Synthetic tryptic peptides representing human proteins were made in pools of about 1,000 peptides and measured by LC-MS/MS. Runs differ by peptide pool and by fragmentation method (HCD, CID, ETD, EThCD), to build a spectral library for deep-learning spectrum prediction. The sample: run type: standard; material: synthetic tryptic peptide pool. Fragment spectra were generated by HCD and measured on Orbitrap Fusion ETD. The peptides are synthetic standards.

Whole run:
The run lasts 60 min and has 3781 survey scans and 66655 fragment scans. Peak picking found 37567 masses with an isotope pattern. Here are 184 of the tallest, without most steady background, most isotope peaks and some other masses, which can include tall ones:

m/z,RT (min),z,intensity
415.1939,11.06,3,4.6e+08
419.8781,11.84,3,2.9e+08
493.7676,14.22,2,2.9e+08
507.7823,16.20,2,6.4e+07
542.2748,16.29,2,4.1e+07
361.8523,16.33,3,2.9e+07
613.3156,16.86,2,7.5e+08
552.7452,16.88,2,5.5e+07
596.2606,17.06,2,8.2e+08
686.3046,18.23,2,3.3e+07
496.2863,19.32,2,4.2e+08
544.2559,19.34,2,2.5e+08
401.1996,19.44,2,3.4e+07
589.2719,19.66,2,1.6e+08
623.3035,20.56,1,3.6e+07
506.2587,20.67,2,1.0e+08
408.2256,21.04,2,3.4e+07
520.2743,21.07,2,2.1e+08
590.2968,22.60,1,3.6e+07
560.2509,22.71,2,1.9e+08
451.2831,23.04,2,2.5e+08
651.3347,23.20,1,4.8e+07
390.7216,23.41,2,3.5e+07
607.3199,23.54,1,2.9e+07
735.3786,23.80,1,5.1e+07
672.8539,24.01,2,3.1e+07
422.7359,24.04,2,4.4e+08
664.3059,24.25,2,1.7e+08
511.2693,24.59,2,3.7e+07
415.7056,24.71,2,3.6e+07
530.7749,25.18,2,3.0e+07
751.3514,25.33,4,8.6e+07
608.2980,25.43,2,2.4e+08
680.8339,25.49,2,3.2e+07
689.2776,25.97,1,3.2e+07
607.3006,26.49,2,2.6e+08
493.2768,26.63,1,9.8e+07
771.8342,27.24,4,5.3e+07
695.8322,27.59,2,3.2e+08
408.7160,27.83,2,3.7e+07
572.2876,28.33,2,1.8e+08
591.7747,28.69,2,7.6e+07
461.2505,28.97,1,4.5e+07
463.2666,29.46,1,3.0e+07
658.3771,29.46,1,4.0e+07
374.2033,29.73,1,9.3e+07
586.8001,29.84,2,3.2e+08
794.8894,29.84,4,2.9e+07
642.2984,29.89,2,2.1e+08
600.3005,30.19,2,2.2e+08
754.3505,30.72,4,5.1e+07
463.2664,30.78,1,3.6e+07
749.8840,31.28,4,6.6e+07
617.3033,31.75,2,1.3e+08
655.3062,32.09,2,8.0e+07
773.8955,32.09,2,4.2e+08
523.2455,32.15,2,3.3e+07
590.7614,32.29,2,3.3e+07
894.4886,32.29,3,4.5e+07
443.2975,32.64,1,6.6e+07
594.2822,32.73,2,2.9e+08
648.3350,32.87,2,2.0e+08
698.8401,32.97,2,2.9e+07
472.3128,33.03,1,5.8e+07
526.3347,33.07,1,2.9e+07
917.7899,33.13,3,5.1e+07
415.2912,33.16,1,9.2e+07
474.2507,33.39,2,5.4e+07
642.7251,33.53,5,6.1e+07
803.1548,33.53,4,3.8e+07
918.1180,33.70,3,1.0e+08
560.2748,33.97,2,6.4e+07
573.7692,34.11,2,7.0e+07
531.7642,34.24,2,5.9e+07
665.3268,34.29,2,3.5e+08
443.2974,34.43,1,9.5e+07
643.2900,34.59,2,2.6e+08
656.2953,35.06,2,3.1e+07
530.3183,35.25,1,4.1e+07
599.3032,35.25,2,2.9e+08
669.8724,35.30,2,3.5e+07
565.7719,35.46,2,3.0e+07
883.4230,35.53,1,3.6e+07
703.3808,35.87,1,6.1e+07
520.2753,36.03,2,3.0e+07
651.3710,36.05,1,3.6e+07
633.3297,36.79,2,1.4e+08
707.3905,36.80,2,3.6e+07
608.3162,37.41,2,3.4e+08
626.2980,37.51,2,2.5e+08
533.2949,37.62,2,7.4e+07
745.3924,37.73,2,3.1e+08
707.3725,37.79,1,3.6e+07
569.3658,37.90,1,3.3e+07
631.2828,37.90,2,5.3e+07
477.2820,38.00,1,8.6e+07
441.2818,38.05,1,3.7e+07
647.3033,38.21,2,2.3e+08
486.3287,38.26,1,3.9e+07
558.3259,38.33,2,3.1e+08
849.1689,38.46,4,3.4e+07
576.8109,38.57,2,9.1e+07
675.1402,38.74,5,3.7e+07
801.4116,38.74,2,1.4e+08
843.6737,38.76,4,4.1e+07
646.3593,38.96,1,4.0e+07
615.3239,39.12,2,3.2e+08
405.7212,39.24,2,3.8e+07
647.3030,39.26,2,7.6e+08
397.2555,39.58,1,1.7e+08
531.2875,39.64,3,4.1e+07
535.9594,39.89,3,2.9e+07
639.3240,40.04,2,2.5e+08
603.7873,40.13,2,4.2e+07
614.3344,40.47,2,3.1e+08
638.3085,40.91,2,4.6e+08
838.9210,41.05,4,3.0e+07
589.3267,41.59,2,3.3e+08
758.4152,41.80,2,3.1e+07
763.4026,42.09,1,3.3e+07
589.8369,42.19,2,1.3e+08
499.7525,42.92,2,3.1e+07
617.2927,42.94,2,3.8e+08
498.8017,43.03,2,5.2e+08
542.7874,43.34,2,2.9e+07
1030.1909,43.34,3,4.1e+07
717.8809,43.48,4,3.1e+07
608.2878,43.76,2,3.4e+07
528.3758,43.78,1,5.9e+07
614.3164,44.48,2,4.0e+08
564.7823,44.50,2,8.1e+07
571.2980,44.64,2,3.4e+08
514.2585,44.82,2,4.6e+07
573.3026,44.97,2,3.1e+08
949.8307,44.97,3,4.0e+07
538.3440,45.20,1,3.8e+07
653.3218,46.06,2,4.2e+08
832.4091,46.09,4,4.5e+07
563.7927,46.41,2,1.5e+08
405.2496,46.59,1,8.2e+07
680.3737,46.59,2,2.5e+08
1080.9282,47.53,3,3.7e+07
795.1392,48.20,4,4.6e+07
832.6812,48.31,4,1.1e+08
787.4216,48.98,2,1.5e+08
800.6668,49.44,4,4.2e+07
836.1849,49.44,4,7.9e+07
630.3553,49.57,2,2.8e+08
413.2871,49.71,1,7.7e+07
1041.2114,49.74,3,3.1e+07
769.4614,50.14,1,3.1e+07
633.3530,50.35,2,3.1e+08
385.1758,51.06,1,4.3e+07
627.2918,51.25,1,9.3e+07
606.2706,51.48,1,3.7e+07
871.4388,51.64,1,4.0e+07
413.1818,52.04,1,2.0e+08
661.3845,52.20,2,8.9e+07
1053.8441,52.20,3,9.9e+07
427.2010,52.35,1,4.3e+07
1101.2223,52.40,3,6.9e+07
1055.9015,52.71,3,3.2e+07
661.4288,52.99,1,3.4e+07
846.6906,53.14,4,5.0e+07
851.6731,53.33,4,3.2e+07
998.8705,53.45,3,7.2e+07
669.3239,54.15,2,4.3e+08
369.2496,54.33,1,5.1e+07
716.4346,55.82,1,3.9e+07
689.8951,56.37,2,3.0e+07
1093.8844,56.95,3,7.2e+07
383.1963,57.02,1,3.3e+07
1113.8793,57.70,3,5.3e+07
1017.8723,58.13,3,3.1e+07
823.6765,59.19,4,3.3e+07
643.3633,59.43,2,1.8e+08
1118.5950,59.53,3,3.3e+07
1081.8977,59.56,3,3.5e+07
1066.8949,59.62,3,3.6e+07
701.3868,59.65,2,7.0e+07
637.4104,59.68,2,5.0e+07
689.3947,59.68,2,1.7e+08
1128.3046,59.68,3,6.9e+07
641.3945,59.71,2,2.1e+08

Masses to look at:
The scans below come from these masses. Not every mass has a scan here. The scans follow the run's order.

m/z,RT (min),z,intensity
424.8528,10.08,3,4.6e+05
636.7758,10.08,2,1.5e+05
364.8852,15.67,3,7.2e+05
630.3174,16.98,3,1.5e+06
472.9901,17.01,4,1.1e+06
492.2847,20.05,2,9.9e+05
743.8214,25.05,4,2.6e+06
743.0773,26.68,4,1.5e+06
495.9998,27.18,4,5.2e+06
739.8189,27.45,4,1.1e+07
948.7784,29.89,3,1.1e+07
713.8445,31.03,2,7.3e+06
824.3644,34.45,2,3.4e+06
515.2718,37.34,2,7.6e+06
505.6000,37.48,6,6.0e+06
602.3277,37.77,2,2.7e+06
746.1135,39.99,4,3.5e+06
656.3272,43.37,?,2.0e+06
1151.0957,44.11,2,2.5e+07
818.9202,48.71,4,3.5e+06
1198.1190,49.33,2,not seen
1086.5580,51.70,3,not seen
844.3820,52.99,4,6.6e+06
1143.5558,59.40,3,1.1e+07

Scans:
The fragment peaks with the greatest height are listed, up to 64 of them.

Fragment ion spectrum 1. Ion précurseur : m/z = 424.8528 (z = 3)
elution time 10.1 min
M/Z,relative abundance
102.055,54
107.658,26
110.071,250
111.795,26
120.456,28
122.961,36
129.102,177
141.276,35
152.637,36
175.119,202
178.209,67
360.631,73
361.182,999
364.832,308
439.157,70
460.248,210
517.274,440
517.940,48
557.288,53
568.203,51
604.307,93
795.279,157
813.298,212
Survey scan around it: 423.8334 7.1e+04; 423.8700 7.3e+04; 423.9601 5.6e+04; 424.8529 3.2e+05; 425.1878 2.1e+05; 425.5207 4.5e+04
Ions assigned: 361.18: y3, 517.27: y5, 110.07: imm. H, 813.30: b8, 460.25: y4, 175.12: y1, 795.28: b8-H2O, 604.31: y6, 439.16: b4, 102.06: imm. E, 568.20: b5
Best hit: GDHEETSGVGER
Certainty: very high, 99%

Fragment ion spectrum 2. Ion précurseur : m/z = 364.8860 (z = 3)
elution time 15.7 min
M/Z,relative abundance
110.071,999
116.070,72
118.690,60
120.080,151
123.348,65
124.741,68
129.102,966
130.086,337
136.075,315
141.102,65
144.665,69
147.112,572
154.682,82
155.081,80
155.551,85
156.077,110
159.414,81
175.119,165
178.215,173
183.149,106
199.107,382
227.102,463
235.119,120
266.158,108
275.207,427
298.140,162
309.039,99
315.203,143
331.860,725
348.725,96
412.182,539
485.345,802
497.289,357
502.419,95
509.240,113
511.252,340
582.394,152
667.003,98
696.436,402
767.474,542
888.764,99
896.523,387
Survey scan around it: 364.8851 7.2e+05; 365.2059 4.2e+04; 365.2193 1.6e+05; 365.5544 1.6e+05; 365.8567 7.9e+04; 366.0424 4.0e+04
Ions assigned: 129.10: y1-H2O, 485.35: y4, 331.86: y10+++, 147.11: y1, 767.47: y8, 412.18: internal PEAGG, 275.21: y2, 696.44: y7, 896.52: y9, 497.29: y10++, 511.25: b6, 130.09: y1-NH3, 298.14: internal PEA, 582.39: y5, 509.24: internal PEAGGP, 348.73: y7++
Best hit: VPEAGGPPIKK
Certainty: very high, 99%

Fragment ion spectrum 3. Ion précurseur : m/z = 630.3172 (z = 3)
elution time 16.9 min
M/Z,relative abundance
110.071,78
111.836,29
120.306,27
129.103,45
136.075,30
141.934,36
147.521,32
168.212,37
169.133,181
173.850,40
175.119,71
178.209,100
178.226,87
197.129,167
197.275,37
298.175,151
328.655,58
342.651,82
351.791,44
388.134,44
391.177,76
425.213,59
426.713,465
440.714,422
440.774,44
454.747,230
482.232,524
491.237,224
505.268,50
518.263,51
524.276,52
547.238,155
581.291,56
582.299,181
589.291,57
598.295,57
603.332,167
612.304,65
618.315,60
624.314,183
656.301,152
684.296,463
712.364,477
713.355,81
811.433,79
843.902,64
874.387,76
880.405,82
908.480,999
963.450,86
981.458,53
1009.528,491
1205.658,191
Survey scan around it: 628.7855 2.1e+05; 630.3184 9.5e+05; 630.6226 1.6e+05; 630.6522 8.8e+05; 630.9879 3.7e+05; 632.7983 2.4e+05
Ions assigned: 908.48: y8, 482.23: b9-H2O++, 1009.53: y9, 712.36: y6, 684.30: b6, 440.71: b8++, 454.75: y8++, 491.24: b9++, 1205.66: y11, 624.31: precursor-H2O+++, 582.30: y15+++, 169.13: internal PV-CO, 603.33: y11++, 197.13: internal PV, 547.24: b5, 656.30: a6, 298.18: internal PVT, 963.45: b9-H2O, 880.41: b8, 342.65: b6++, 713.36: y6 13C, 811.43: y7, 110.07: imm. H, 391.18: b7++, 175.12: y1, 425.21: y3, 589.29: b11++, 981.46: b9, 524.28: y4, 505.27: y9++, 136.08: imm. Y
Best hit: GSHQHHPVTPVSTVYSR
Certainty: very high, 99%

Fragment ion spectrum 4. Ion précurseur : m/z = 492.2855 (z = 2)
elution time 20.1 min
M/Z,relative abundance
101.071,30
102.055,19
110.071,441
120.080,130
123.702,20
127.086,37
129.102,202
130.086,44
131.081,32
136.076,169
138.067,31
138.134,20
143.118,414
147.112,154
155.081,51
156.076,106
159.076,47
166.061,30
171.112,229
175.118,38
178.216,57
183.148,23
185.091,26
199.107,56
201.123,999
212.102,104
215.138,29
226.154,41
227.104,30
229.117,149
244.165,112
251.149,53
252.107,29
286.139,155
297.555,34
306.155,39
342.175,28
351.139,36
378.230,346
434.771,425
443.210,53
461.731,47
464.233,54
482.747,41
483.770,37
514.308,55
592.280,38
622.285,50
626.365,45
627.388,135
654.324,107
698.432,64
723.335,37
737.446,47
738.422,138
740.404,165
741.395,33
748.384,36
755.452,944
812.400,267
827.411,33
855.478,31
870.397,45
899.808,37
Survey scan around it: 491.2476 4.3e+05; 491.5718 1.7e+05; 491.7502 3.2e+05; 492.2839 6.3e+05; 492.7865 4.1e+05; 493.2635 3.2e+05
Ions assigned: 201.12: a2, 755.45: y7, 434.77: y8++, 143.12: internal IG-CO, 378.23: y7++, 171.11: internal IG, 129.10: y1-H2O, 740.40: b7, 286.14: b3, 147.11: y1, 229.12: b2, 738.42: y7-NH3, 627.39: y5, 244.17: y2, 212.10: internal NP, 698.43: y6, 514.31: y4, 626.37: b6, 130.09: y1-NH3, 226.15: y2-H2O, 483.77: precursor-NH3++, 741.40: b7 13C
Best hit: DIGALRNPK
Certainty: very high, 99%

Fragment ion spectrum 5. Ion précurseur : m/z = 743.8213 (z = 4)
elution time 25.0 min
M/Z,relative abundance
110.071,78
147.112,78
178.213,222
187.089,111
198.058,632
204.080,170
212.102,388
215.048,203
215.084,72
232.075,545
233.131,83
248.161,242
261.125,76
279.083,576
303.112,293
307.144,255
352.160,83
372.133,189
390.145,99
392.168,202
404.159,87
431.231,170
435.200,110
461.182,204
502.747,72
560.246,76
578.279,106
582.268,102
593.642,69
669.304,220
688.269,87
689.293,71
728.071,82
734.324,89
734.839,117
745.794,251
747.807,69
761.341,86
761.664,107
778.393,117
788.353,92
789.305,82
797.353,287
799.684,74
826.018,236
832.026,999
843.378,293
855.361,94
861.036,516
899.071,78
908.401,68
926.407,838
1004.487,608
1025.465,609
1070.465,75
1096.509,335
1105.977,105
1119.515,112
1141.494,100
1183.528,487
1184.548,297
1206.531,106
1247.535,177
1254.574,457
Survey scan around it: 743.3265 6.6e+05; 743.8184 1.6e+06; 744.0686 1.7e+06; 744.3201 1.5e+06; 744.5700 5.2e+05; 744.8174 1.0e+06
Ions assigned: 926.41: b18++, 1004.49: y10, 843.38: y17++, 248.16: y2, 778.39: y8, 1119.52: y11, 761.66: y23+++ 13C, 1206.53: y12, 578.28: y6, 1105.98: y22++, 1141.49: y23++, 761.34: y23+++, 233.13: a2, 110.07: imm. H, 147.11: y1, 261.13: b2, 560.25: b5, 1070.47: y21++, 502.75: y10++, 689.29: b6, 908.40: b27+++
Best hit: M[+15.9949]LSPDQ[+0.9840]AADSDHPSSAHSDPESLGGTDTK via the M+2 peak
Certainty: moderate, 70%
Lower-ranked matches: M[+15.9949]LSPDQAADSDHPSSAHSDPESLGGTDTK via the M+3 peak [very low, 15%]
The extra dalton could be deamidation or an isotope peak.

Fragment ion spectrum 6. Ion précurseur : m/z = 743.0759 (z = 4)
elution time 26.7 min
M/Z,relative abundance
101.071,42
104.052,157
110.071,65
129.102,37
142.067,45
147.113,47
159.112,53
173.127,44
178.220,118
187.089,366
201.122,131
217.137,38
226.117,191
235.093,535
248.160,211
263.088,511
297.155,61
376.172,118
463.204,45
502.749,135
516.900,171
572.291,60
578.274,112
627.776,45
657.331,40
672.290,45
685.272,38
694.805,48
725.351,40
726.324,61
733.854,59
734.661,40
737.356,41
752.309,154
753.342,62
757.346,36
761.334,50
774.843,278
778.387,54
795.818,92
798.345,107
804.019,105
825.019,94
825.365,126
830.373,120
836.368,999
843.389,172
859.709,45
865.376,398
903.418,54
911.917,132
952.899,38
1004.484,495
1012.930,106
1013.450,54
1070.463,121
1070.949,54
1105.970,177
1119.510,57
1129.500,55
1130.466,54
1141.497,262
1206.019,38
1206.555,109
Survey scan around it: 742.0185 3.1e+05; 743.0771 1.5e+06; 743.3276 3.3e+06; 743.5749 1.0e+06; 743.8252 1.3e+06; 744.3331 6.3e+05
Ions assigned: 1004.48: y10, 1141.50: y23++, 248.16: y2, 1105.97: y22++, 843.39: y17++, 104.05: imm. M, 502.75: y10++, 911.92: y18++, 1070.46: y21++, 830.37: b8, 578.27: y6, 1206.56: y12, 1012.93: y20++, 804.02: y24+++, 110.07: imm. H, 1119.51: y11, 903.42: y18-NH3++, 1070.95: y21++ 13C, 1130.47: b11-NH3, 778.39: y8, 761.33: y23+++, 147.11: y1, 672.29: y13++, 101.07: imm. Q, 129.10: y1-H2O
Best hit: M[+15.9949]LSPDQAADSDHPSSAHSDPESLGGTDTK
Certainty: very high, 99%

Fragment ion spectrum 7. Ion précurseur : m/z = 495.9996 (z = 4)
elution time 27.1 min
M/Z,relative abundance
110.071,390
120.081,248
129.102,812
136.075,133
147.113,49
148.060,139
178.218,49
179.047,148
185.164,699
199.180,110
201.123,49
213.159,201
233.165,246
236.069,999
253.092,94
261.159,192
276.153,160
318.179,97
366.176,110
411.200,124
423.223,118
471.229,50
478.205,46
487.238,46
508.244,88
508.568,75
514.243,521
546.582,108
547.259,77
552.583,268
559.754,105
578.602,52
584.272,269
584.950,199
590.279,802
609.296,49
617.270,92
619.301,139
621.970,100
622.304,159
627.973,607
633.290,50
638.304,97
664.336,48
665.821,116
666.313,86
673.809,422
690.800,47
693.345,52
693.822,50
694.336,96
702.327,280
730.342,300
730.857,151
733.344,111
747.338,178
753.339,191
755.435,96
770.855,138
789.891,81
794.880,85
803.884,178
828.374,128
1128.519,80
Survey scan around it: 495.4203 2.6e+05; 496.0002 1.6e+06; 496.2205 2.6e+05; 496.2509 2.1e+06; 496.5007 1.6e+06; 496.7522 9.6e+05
Ions assigned: 590.28: y16+++, 185.16: a2, 627.97: y17+++, 514.24: y14+++, 673.81: y12++, 110.07: imm. H, 702.33: y13++, 552.58: y15+++, 120.08: imm. F, 213.16: b2, 753.34: y6, 276.15: y2, 148.06: y1, 770.86: y14++, 828.37: y15++, 423.22: y3, 366.18: internal LDH, 638.30: y11++, 318.18: b6++, 253.09: internal DH, 666.31: y5, 471.23: y17++++, 693.82: y13-NH3++
Best hit: VLLDHGAGINTHSNEFKE
Certainty: very high, 99%

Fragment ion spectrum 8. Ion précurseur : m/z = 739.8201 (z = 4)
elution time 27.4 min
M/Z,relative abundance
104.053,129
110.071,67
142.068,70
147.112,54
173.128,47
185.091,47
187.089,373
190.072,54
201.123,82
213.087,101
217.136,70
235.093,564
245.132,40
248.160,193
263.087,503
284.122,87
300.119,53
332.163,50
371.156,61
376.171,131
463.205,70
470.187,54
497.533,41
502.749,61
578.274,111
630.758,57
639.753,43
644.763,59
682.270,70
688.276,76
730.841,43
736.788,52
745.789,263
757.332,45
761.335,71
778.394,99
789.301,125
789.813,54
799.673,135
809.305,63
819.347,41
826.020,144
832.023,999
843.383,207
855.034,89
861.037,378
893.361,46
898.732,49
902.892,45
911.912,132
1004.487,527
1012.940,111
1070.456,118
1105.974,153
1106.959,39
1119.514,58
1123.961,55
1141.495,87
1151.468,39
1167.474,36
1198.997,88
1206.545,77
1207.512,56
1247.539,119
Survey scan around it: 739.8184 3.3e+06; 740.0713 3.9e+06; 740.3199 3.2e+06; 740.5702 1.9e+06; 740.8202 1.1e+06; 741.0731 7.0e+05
Ions assigned: 1004.49: y10, 843.38: y17++, 248.16: y2, 1105.97: y22++, 911.91: y18++, 104.05: imm. M, 1070.46: y21++, 1012.94: y20++, 578.27: y6, 778.39: y8, 1141.50: y23++, 1206.55: y12, 761.34: y23+++, 217.14: a2, 110.07: imm. H, 502.75: y10++, 1119.51: y11, 147.11: y1, 300.12: internal SPD, 332.16: b3, 245.13: b2
Best hit: MLSPDQ[+0.9840]AADSDHPSSAHSDPESLGGTDTK via the M+2 peak
Certainty: moderate, 70%
Lower-ranked matches: MLSPDQAADSDHPSSAHSDPESLGGTDTK via the M+3 peak [very low, 20%]
The extra dalton could be deamidation or an isotope peak.

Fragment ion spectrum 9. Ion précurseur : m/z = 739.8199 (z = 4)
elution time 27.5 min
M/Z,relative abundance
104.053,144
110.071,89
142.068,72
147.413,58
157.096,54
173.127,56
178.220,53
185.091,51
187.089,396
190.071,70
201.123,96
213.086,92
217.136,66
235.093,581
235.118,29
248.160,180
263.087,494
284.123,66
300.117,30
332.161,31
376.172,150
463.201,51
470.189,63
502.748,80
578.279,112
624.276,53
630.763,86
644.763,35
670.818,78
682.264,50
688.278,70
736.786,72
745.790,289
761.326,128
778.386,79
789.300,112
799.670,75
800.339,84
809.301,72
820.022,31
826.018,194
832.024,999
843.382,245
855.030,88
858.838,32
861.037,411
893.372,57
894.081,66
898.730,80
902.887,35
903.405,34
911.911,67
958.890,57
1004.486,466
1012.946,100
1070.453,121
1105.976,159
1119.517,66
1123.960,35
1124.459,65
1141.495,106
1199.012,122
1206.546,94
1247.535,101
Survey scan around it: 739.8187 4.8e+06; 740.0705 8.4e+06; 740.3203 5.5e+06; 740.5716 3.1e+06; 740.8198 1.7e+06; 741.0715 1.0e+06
Ions assigned: 1004.49: y10, 843.38: y17++, 248.16: y2, 1105.98: y22++, 104.05: imm. M, 761.33: y23+++, 1070.45: y21++, 578.28: y6, 1141.50: y23++, 1012.95: y20++, 1206.55: y12, 110.07: imm. H, 502.75: y10++, 778.39: y8, 911.91: y18++, 1119.52: y11, 217.14: a2, 1124.46: b22-NH3++ 13C, 902.89: y18-H2O++, 1123.96: b22-NH3++, 903.41: y18-NH3++, 332.16: b3, 300.12: internal SPD
Best hit: MLSPDQ[+0.9840]AADSDHPSSAHSDPESLGGTDTK via the M+2 peak
Certainty: moderate, 70%
Lower-ranked matches: MLSPDQAADSDHPSSAHSDPESLGGTDTK via the M+3 peak [very low, 20%]
The extra dalton could be deamidation or an isotope peak.

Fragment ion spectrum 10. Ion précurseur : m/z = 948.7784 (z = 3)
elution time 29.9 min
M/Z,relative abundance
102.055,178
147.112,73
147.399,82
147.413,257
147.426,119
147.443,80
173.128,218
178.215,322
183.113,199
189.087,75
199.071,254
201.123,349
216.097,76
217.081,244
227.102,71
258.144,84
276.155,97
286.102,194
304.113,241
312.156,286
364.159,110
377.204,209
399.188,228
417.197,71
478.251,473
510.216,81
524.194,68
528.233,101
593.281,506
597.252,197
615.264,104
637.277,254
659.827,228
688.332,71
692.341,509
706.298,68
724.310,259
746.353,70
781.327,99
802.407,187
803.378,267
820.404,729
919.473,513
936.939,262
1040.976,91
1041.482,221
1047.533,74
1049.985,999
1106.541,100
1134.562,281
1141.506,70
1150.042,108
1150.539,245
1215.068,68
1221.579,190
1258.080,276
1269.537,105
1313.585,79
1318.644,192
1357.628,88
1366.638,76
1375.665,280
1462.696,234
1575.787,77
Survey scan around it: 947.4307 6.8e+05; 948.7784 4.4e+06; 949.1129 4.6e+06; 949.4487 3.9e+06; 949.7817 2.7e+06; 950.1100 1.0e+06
Ions assigned: 1049.99: y19++, 820.40: y7, 919.47: y8, 692.34: y6, 593.28: y5, 478.25: y4, 201.12: b2, 312.16: b3-H2O, 1134.56: y10, 1375.67: y13, 1258.08: y23++, 803.38: y7-NH3, 936.94: y17++, 724.31: internal PEHC[+57.0215]LS, 637.28: internal PEHC[+57.0215]L, 199.07: internal SE-H2O, 1150.54: y21++ 13C, 217.08: internal SE, 304.11: internal SES, 1462.70: y14, 399.19: b4-H2O, 659.83: y12++, 1041.48: y19-NH3++, 173.13: a2, 377.20: y3, 183.11: b2-H2O, 286.10: internal SES-H2O, 1318.64: y12, 1221.58: y11, 102.06: imm. E, 364.16: internal PEH, 1150.04: y21++, 1269.54: b11, 615.26: b6-H2O, 528.23: b5-H2O, 1106.54: y20++, 276.16: y2, 1040.98: y19-H2O++, 258.14: y2-H2O, 1313.59: y24-H2O++, 1575.79: y15, 216.10: internal SQ, 189.09: internal SE-CO, 1047.53: y9, 147.11: y1, 688.33: y13++, 417.20: b4, 227.10: internal PE, 746.35: b7, 524.19: internal PEHC[+57.0215]
Best hit: LSESESLPEHC[+57.0215]LSGPSSQVQVDTTEK
Certainty: very high, 99%

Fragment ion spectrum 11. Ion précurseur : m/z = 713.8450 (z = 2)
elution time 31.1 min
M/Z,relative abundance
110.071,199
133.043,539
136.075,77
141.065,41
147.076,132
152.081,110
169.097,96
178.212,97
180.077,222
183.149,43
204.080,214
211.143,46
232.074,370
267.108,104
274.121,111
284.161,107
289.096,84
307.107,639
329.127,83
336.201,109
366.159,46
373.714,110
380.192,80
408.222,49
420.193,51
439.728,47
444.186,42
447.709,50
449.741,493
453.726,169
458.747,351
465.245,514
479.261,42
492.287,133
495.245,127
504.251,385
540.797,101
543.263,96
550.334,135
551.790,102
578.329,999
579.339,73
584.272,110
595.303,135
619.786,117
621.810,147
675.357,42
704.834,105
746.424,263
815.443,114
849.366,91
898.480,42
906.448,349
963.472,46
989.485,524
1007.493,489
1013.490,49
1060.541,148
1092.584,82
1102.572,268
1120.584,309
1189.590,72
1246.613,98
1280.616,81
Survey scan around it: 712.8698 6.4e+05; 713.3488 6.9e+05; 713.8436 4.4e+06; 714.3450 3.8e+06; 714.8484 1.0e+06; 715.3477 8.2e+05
Ions assigned: 578.33: b5, 307.11: y3, 133.04: imm. C(cam), 989.49: b9-H2O, 465.25: b4, 1007.49: b9, 504.25: b9++, 232.07: internal AC[+57.0215], 906.45: b8, 1120.58: b10, 1102.57: b10-H2O, 746.42: b7, 204.08: internal AC[+57.0215]-CO, 110.07: imm. H, 453.73: b8++, 550.33: a5, 147.08: y2, 495.25: b9-H2O++, 274.12: internal LC[+57.0215], 373.71: b7++, 336.20: b3, 704.83: precursor-H2O++, 267.11: internal HE, 551.79: b10-H2O++, 543.26: internal PAC[+57.0215]TL, 169.10: internal PA, 849.37: y8, 289.10: y3-H2O, 329.13: internal PAC[+57.0215], 1092.58: a10, 1280.62: b11, 380.19: internal HEL, 579.34: b5 13C, 420.19: y4, 211.14: internal LP, 183.15: internal LP-CO, 479.26: internal VHEL
Best hit: VVHELPAC[+57.0215]TLC[+57.0215]AG
Certainty: very high, 99%

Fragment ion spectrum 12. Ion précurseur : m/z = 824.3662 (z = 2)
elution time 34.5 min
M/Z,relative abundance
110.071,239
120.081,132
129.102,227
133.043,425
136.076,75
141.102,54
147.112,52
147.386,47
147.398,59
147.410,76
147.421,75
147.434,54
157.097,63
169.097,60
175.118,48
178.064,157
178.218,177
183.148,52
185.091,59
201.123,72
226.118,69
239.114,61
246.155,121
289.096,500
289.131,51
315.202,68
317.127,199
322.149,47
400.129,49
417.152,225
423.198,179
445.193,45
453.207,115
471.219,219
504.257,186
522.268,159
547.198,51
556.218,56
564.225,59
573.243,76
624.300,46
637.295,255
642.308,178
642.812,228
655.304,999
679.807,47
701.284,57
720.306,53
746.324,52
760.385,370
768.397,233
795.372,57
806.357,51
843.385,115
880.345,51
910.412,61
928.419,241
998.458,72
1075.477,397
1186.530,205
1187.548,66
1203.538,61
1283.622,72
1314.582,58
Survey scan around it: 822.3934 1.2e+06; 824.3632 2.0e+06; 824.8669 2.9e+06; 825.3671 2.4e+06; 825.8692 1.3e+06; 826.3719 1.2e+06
Ions assigned: 655.30: y6, 289.10: internal C[+57.0215]Q, 133.04: imm. C(cam), 1075.48: y9, 637.30: y6-H2O, 928.42: y8, 110.07: imm. H, 768.40: y7, 129.10: a2, 417.15: internal C[+57.0215]QQ, 471.22: y4, 1186.53: y10-NH3, 317.13: b3, 423.20: internal PSHT, 522.27: internal PSHTV, 120.08: imm. F, 453.21: y4-H2O, 573.24: b5, 201.12: internal TV, 1187.55: y10-NH3 13C, 157.10: b2, 1203.54: y10, 239.11: internal HT, 910.41: y8-H2O, 185.09: internal PS, 564.23: internal C[+57.0215]QQF, 1314.58: b11, 556.22: b5-NH3, 720.31: b6, 746.32: y12++, 880.35: b7, 289.13: a3, 322.15: internal PSH, 445.19: b4
Best hit: GVC[+57.0215]QQFC[+57.0215]LPSHTVD
Certainty: very high, 99%

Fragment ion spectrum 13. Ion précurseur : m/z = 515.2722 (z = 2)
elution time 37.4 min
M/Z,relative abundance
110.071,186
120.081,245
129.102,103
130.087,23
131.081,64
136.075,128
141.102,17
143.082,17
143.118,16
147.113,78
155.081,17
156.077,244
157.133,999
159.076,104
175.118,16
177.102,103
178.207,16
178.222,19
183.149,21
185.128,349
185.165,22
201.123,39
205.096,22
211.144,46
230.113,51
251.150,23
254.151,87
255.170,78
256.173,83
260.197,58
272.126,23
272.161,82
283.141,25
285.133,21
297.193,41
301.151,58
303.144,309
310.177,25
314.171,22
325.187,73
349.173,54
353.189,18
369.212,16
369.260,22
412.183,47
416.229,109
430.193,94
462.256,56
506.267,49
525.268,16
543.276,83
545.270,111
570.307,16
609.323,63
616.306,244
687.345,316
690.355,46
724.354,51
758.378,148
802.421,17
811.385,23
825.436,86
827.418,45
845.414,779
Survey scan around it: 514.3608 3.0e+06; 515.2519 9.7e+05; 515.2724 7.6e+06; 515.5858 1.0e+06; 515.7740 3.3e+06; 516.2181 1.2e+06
Ions assigned: 157.13: a2, 845.41: y8, 185.13: b2, 687.35: y6, 303.14: y2, 120.08: imm. F, 156.08: y1, 616.31: y5, 110.07: imm. H, 758.38: y7, 545.27: y4, 416.23: y3, 159.08: internal SA, 254.15: b3-H2O, 272.16: b3, 325.19: b4-H2O, 131.08: internal SA-CO, 301.15: internal SAAA, 230.11: internal SAA, 506.27: precursor-H2O++, 201.12: internal IS, 272.13: internal AAE, 314.17: internal AEI, 285.13: y2-H2O, 143.08: internal AA
Best hit: AISAAAEIFH
Certainty: very high, 99%

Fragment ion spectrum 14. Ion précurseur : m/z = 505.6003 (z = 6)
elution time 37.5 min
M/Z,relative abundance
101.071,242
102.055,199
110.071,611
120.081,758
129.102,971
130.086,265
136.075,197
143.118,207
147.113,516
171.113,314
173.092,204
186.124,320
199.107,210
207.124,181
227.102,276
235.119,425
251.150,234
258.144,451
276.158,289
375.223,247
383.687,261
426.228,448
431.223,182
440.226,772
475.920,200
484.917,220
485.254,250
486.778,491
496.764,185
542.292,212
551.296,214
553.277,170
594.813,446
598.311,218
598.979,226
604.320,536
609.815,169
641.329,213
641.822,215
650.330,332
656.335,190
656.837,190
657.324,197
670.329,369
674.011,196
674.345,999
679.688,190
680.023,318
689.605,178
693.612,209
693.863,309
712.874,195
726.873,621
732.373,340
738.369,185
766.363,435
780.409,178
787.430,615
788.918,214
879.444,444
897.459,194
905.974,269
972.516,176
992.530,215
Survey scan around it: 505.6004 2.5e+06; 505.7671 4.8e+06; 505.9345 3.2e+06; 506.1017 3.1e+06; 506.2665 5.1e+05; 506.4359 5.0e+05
Ions assigned: 674.35: y6, 129.10: y1-H2O, 440.23: b8++, 120.08: imm. F, 726.87: b13++, 787.43: y7, 110.07: imm. H, 604.32: y16+++, 147.11: y1, 486.78: y9++, 258.14: b3, 594.81: y11++, 879.44: b8, 235.12: internal PH, 732.37: y13++, 650.33: y12-NH3++, 186.12: internal GK, 680.02: y18+++ 13C, 171.11: b2, 276.16: y2, 227.10: internal PE, 905.97: y16++, 130.09: y1-NH3, 485.25: internal SFHL, 375.22: y3, 101.07: imm. Q, 251.15: internal HL, 484.92: b13+++, 992.53: b9, 788.92: y14++, 551.30: y10++, 542.29: y10-H2O++, 199.11: internal PE-CO, 143.12: a2, 102.06: imm. E, 657.32: y6-NH3, 897.46: y16-NH3++, 679.69: y18+++, 656.34: y6-H2O, 496.76: b9++, 431.22: b8-H2O++, 207.12: internal PH-CO, 780.41: y14-NH3++, 609.82: b11++
Best hit: LGSSFHLHLPEPHIFQSEGKIGNQVEK
Certainty: very high, 99%

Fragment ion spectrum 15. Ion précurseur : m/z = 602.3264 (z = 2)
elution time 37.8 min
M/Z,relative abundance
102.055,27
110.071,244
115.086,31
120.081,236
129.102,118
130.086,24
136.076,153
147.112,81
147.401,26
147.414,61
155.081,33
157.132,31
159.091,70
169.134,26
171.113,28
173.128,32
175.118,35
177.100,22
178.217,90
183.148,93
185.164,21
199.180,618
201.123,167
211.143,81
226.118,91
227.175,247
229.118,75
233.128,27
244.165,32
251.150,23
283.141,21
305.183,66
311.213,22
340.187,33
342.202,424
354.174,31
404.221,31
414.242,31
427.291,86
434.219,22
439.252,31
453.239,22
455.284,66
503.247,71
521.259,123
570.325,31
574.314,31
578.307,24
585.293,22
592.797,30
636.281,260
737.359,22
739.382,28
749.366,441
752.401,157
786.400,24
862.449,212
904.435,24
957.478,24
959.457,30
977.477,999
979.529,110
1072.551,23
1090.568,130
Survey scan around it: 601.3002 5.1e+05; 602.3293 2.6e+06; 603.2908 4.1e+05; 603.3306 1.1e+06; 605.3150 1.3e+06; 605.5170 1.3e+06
Ions assigned: 977.48: y9, 199.18: a2, 749.37: y7, 342.20: b3, 636.28: y6, 227.18: b2, 862.45: y8, 201.12: y2-NH3, 1090.57: y10, 521.26: y5, 129.10: y1-H2O, 427.29: a4, 147.11: y1, 229.12: internal LD, 503.25: y5-H2O, 305.18: y3, 455.28: b4, 959.46: y9-H2O, 102.06: imm. E, 130.09: y1-NH3, 1072.55: y10-H2O, 434.22: y4
Best hit: LLDIIDSESAK
Certainty: very high, 99%

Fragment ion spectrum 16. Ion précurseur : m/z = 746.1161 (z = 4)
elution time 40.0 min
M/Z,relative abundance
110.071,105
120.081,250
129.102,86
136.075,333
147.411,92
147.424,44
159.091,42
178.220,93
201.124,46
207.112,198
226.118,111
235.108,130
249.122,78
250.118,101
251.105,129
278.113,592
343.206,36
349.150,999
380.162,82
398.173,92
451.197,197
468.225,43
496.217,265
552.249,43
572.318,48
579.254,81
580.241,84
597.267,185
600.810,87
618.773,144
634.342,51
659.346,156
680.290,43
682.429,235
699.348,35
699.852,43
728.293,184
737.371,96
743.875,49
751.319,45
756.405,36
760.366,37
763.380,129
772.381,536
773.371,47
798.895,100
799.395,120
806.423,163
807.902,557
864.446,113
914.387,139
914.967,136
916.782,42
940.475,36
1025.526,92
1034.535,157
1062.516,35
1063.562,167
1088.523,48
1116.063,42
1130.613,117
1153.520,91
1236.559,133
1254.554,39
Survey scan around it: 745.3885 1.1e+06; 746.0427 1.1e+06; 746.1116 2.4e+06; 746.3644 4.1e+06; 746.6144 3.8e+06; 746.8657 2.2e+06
Ions assigned: 807.90: y17++, 772.38: y16++, 136.08: imm. Y, 120.08: imm. F, 207.11: a2, 451.20: internal AFTM, 1063.56: y11, 806.42: y8, 1034.54: y22++, 659.35: y7, 618.77: b11-H2O++, 914.39: b7, 914.97: y19++, 1236.56: b11-H2O, 235.11: b2, 763.38: y16-H2O++, 799.40: y17-NH3++, 864.45: y18++, 110.07: imm. H, 798.90: y17-H2O++, 1025.53: y22-H2O++, 1153.52: b10, 600.81: y12++, 380.16: internal FTM, 249.12: internal FT, 743.88: y15++, 572.32: y6, 1088.52: b21++, 201.12: internal SI, 751.32: b6, 699.85: y14-NH3++, 1116.06: y23++, 1254.55: b11, 343.21: y3, 699.35: y14-H2O++
Best hit: YAFTMHYPAATLAGAQSHGSIFSGTAAPR
Certainty: very high, 99%

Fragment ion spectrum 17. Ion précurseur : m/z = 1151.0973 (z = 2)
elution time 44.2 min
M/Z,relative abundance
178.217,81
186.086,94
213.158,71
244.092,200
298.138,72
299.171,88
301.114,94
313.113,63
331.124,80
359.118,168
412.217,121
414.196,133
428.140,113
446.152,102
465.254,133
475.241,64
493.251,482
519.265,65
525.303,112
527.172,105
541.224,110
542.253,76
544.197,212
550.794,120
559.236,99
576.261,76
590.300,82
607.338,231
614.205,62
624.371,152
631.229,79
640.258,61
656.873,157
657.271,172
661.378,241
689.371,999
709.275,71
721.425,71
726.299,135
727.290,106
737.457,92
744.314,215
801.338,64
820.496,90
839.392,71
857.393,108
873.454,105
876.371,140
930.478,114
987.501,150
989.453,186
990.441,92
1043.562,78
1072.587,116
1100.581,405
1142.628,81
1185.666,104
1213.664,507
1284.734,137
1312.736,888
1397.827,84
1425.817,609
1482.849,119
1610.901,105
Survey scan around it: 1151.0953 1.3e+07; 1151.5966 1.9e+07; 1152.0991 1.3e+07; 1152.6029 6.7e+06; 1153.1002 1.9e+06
Ions assigned: 689.37: b8, 1312.74: b15, 1425.82: b16, 1213.66: b14, 493.25: b6, 1100.58: b13, 661.38: a8, 607.34: b14++, 244.09: internal QD, 989.45: y10, 359.12: internal DQD, 656.87: b15++, 987.50: b12, 876.37: y9, 1284.73: a15, 465.25: a6, 414.20: internal LGQD, 412.22: internal PSGGI, 550.79: b13++, 1482.85: b17, 1072.59: a13, 930.48: b11, 525.30: internal PSGGIL, 1610.90: b18, 873.45: b10, 1185.67: a14, 446.15: internal DQDS, 559.24: y6-NH3, 186.09: internal GQ, 301.11: internal GQD, 990.44: y10 13C, 299.17: b4, 1397.83: a16, 590.30: b7, 331.12: internal QDS, 576.26: y6, 213.16: internal LV, 801.34: y8-H2O, 475.24: b6-H2O, 313.11: internal QDS-H2O
Best hit: GLGAGHPVPSGGILVLGQDQDSLGG
Certainty: very high, 99%

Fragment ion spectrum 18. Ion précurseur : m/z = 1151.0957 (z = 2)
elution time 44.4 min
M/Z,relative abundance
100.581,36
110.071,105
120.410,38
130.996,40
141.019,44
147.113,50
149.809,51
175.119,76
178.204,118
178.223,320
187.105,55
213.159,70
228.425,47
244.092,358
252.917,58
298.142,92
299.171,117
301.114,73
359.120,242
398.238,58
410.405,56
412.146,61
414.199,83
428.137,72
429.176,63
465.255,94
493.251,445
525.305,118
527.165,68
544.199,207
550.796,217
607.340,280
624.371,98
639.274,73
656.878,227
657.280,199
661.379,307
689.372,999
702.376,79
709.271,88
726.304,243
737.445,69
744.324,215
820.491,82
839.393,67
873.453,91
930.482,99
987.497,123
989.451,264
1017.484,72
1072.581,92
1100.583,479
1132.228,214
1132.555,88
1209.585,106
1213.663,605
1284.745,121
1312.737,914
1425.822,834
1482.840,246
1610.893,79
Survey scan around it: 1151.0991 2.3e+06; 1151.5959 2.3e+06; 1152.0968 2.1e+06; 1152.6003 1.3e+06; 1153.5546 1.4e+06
Same precursor as scan 17 and at about the same time. The peaks in common include scan 17's b14, b14++, b15, b15++, b16, b17, b18 and y10.
Ions assigned: 689.37: b8, 1312.74: b15, 1425.82: b16, 1213.66: b14, 1100.58: b13, 493.25: b6, 244.09: internal QD, 661.38: a8, 607.34: b14++, 989.45: y10, 1482.84: b17, 359.12: internal DQD, 656.88: b15++, 550.80: b13++, 987.50: b12, 1284.75: a15, 525.31: internal PSGGIL, 299.17: b4, 110.07: imm. H, 930.48: b11, 465.26: a6, 1072.58: a13, 873.45: b10, 414.20: internal LGQD, 1610.89: b18, 301.11: internal GQD, 213.16: internal LV, 429.18: internal GQDQ, 398.24: internal VLGQ
Best hit: GLGAGHPVPSGGILVLGQDQDSLGG
Certainty: very high, 99%

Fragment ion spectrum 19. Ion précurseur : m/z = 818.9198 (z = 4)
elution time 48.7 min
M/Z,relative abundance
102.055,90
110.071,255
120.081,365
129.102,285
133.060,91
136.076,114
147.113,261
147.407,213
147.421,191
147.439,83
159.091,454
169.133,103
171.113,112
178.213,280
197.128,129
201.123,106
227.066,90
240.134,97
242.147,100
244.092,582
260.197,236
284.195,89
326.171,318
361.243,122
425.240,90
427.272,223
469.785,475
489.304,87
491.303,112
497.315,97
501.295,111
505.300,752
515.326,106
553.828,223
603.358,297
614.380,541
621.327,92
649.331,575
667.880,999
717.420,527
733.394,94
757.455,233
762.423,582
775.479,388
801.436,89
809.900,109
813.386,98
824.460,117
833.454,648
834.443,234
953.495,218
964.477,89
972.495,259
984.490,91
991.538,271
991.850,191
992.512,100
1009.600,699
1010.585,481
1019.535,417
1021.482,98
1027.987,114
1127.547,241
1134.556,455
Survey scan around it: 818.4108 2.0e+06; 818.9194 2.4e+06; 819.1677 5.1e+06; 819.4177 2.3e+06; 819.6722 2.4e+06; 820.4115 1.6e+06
Ions assigned: 667.88: b13++, 505.30: b10++, 1009.60: b10, 833.45: y7, 762.42: y6, 649.33: y5, 614.38: b5, 717.42: b14++, 469.79: b9++, 1134.56: y9, 159.09: imm. W, 1019.54: y8, 326.17: internal PVE, 603.36: b12++, 129.10: y1-H2O, 147.11: y1, 110.07: imm. H, 1127.55: b22++, 260.20: y2, 834.44: y7 13C, 553.83: b11++, 197.13: internal PV, 361.24: y3, 824.46: b16++, 171.11: internal GL, 501.30: b4, 169.13: internal PV-CO, 242.15: b4-H2O++, 813.39: y14++, 425.24: internal PVEV, 102.06: imm. E, 489.30: y4
Best hit: HLLHLPGLGAPVEVVDM[+15.9949]GGTEDWALC[+57.0215]QTLK
Certainty: very high, 99%

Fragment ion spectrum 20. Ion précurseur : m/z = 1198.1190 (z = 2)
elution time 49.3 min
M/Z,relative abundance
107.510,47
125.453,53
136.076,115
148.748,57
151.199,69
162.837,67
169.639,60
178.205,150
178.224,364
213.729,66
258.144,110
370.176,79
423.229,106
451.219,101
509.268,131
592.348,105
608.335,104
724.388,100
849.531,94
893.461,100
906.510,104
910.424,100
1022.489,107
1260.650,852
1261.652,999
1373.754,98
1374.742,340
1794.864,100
Ions assigned: 1261.65: y11 13C, 1260.65: y11, 509.27: y4, 136.08: imm. Y, 258.14: y2-NH3, 1022.49: b9, 906.51: y8, 608.34: y5, 451.22: b4, 1373.75: y12
Best hit: LSSYLTEDILPEQGLQVSFQK
Certainty: high, 90%

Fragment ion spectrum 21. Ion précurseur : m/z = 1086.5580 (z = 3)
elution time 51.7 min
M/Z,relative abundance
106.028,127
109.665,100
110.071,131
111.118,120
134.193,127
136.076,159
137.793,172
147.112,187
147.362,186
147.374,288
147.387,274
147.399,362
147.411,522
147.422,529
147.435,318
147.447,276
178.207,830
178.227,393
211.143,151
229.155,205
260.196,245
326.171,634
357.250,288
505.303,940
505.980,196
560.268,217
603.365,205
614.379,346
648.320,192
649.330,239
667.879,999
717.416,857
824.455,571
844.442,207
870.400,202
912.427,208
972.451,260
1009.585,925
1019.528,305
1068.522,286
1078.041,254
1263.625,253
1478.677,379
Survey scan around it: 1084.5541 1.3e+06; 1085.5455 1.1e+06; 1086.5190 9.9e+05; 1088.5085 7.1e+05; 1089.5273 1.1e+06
Ions assigned: 667.88: b13++, 505.30: b10++, 1009.59: b10, 717.42: b14++, 326.17: internal PVE, 824.46: b16++, 1478.68: y13, 614.38: b5, 1019.53: y8, 1263.63: y10, 260.20: y2, 649.33: y5, 912.43: y16++, 603.37: b12++, 147.11: y1, 211.14: internal LP, 110.07: imm. H
Best hit: HLLHLPGLGAPVEVVDMGGTEDWALC[+57.0215]QTLK via the M+1 peak
Certainty: high, 90%

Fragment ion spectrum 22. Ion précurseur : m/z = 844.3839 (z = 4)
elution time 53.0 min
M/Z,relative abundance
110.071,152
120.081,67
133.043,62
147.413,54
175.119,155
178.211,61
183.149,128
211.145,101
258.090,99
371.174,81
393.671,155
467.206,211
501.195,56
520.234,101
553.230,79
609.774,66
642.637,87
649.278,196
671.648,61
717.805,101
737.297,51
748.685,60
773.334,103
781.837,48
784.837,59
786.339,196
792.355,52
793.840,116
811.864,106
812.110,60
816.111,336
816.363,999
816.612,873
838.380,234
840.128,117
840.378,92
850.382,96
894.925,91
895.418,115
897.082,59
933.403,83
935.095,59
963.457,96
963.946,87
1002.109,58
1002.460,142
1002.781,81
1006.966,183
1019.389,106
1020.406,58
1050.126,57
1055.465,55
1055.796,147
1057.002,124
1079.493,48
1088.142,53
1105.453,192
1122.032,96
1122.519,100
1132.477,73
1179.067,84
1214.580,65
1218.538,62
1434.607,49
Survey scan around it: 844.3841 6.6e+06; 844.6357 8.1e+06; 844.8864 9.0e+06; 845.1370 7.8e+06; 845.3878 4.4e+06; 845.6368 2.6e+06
Ions assigned: 816.36: y28++++ 13C, 816.61: y28++++ 13C2, 816.11: y28++++, 838.38: y14++, 467.21: y7++, 786.34: y6, 649.28: y5, 1105.45: y9, 1006.97: y17++, 175.12: y1, 393.67: y6++, 110.07: imm. H, 1055.80: y27+++ 13C, 1002.46: y26+++ 13C, 183.15: a2, 840.13: precursor-NH3++++, 793.84: b14++, 895.42: y15++ 13C, 1019.39: b9, 773.33: y13-NH3++, 520.23: y4, 211.15: b2, 717.81: y12++, 1122.52: y19++ 13C, 258.09: internal PC[+57.0215], 1122.03: y19++, 850.38: b15++, 963.46: y16++, 840.38: precursor-NH3++++ 13C, 894.93: y15++, 963.95: y16++ 13C, 642.64: y16+++, 933.40: y7, 371.17: b3, 1002.78: y26+++ 13C2, 553.23: y9++, 1132.48: b10, 120.08: imm. F, 609.77: y10++, 133.04: imm. C(cam), 1218.54: y10, 671.65: y17+++, 784.84: b14-H2O++, 1020.41: b9 13C, 1002.11: y26+++, 1055.47: y27+++, 1434.61: y12, 781.84: y13++
Best hit: LPC[+57.0215]SDNC[+57.0215]TALMVSHILQSELGDFHEETDR
Certainty: very high, 99%

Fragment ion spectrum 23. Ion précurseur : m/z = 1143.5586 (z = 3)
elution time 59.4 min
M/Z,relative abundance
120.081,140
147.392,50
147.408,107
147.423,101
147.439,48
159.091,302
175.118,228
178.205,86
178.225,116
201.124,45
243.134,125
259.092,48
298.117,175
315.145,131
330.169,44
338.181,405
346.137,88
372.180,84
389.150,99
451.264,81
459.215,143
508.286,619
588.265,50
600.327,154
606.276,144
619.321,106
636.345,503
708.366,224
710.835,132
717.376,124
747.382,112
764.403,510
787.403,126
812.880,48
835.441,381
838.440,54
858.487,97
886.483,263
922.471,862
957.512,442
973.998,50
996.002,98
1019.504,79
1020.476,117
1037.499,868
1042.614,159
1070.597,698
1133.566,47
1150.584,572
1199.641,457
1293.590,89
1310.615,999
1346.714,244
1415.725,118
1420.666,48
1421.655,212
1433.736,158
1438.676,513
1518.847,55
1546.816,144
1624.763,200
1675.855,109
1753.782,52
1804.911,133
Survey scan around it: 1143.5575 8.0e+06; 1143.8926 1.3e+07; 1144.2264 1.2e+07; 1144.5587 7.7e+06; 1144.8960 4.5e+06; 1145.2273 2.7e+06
Ions assigned: 1310.62: y11, 1037.50: y9, 922.47: y8, 1070.60: b10, 508.29: y4, 1150.58: y10, 1438.68: y12, 764.40: y6, 636.35: y5, 1199.64: b11, 957.51: b9, 338.18: y2, 835.44: y7, 159.09: imm. W, 886.48: b8, 1346.71: b12, 175.12: y1, 708.37: b13-H2O++, 1421.66: y12-NH3, 1624.76: y13, 1042.61: a10, 1433.74: b13, 600.33: b11++, 1546.82: b14, 120.08: imm. F, 1804.91: b16, 710.84: y12-H2O++, 315.15: internal WQ, 787.40: b7, 243.13: internal IE, 717.38: b13++, 1415.73: b13-H2O, 1020.48: y9-NH3, 747.38: y6-NH3, 1675.86: b15, 619.32: y5-NH3, 389.15: internal C[+57.0215]LD, 996.00: b17++, 858.49: a8, 1293.59: y11-NH3, 372.18: internal LEE, 451.26: y3, 1518.85: a14, 838.44: b15++, 1753.78: y14, 588.27: internal WQC[+57.0215]L, 812.88: y13++, 259.09: internal EE, 1420.67: y12-H2O, 1133.57: y10-NH3, 201.12: internal SL, 330.17: internal SLE
Best hit: GPLTFRDVAIEFSLEEWQC[+57.0215]LDSAQQGLYR
Certainty: very high, 99%

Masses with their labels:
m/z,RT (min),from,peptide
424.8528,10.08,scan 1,GDHEETSGVGER
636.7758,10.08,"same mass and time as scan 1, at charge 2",GDHEETSGVGER
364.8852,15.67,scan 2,VPEAGGPPIKK
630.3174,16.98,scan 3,GSHQHHPVTPVSTVYSR
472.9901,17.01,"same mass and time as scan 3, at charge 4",GSHQHHPVTPVSTVYSR
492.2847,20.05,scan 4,DIGALRNPK
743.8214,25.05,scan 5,M[+15.9949]LSPDQ[+0.9840]AADSDHPSSAHSDPESLGGTDTK via the M+2 peak (uncertain)
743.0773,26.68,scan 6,M[+15.9949]LSPDQAADSDHPSSAHSDPESLGGTDTK
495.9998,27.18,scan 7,VLLDHGAGINTHSNEFKE
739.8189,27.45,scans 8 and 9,MLSPDQ[+0.9840]AADSDHPSSAHSDPESLGGTDTK via the M+2 peak (uncertain)
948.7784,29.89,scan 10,LSESESLPEHC[+57.0215]LSGPSSQVQVDTTEK
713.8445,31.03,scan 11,VVHELPAC[+57.0215]TLC[+57.0215]AG
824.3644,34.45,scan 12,GVC[+57.0215]QQFC[+57.0215]LPSHTVD
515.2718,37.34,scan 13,AISAAAEIFH
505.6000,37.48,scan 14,LGSSFHLHLPEPHIFQSEGKIGNQVEK
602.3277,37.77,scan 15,LLDIIDSESAK
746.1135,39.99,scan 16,YAFTMHYPAATLAGAQSHGSIFSGTAAPR
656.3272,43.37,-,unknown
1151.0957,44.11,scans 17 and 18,GLGAGHPVPSGGILVLGQDQDSLGG
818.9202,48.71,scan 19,HLLHLPGLGAPVEVVDM[+15.9949]GGTEDWALC[+57.0215]QTLK
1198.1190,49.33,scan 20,LSSYLTEDILPEQGLQVSFQK
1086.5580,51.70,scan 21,HLLHLPGLGAPVEVVDMGGTEDWALC[+57.0215]QTLK via the M+1 peak
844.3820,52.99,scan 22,LPC[+57.0215]SDNC[+57.0215]TALMVSHILQSELGDFHEETDR
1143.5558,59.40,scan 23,GPLTFRDVAIEFSLEEWQC[+57.0215]LDSAQQGLYR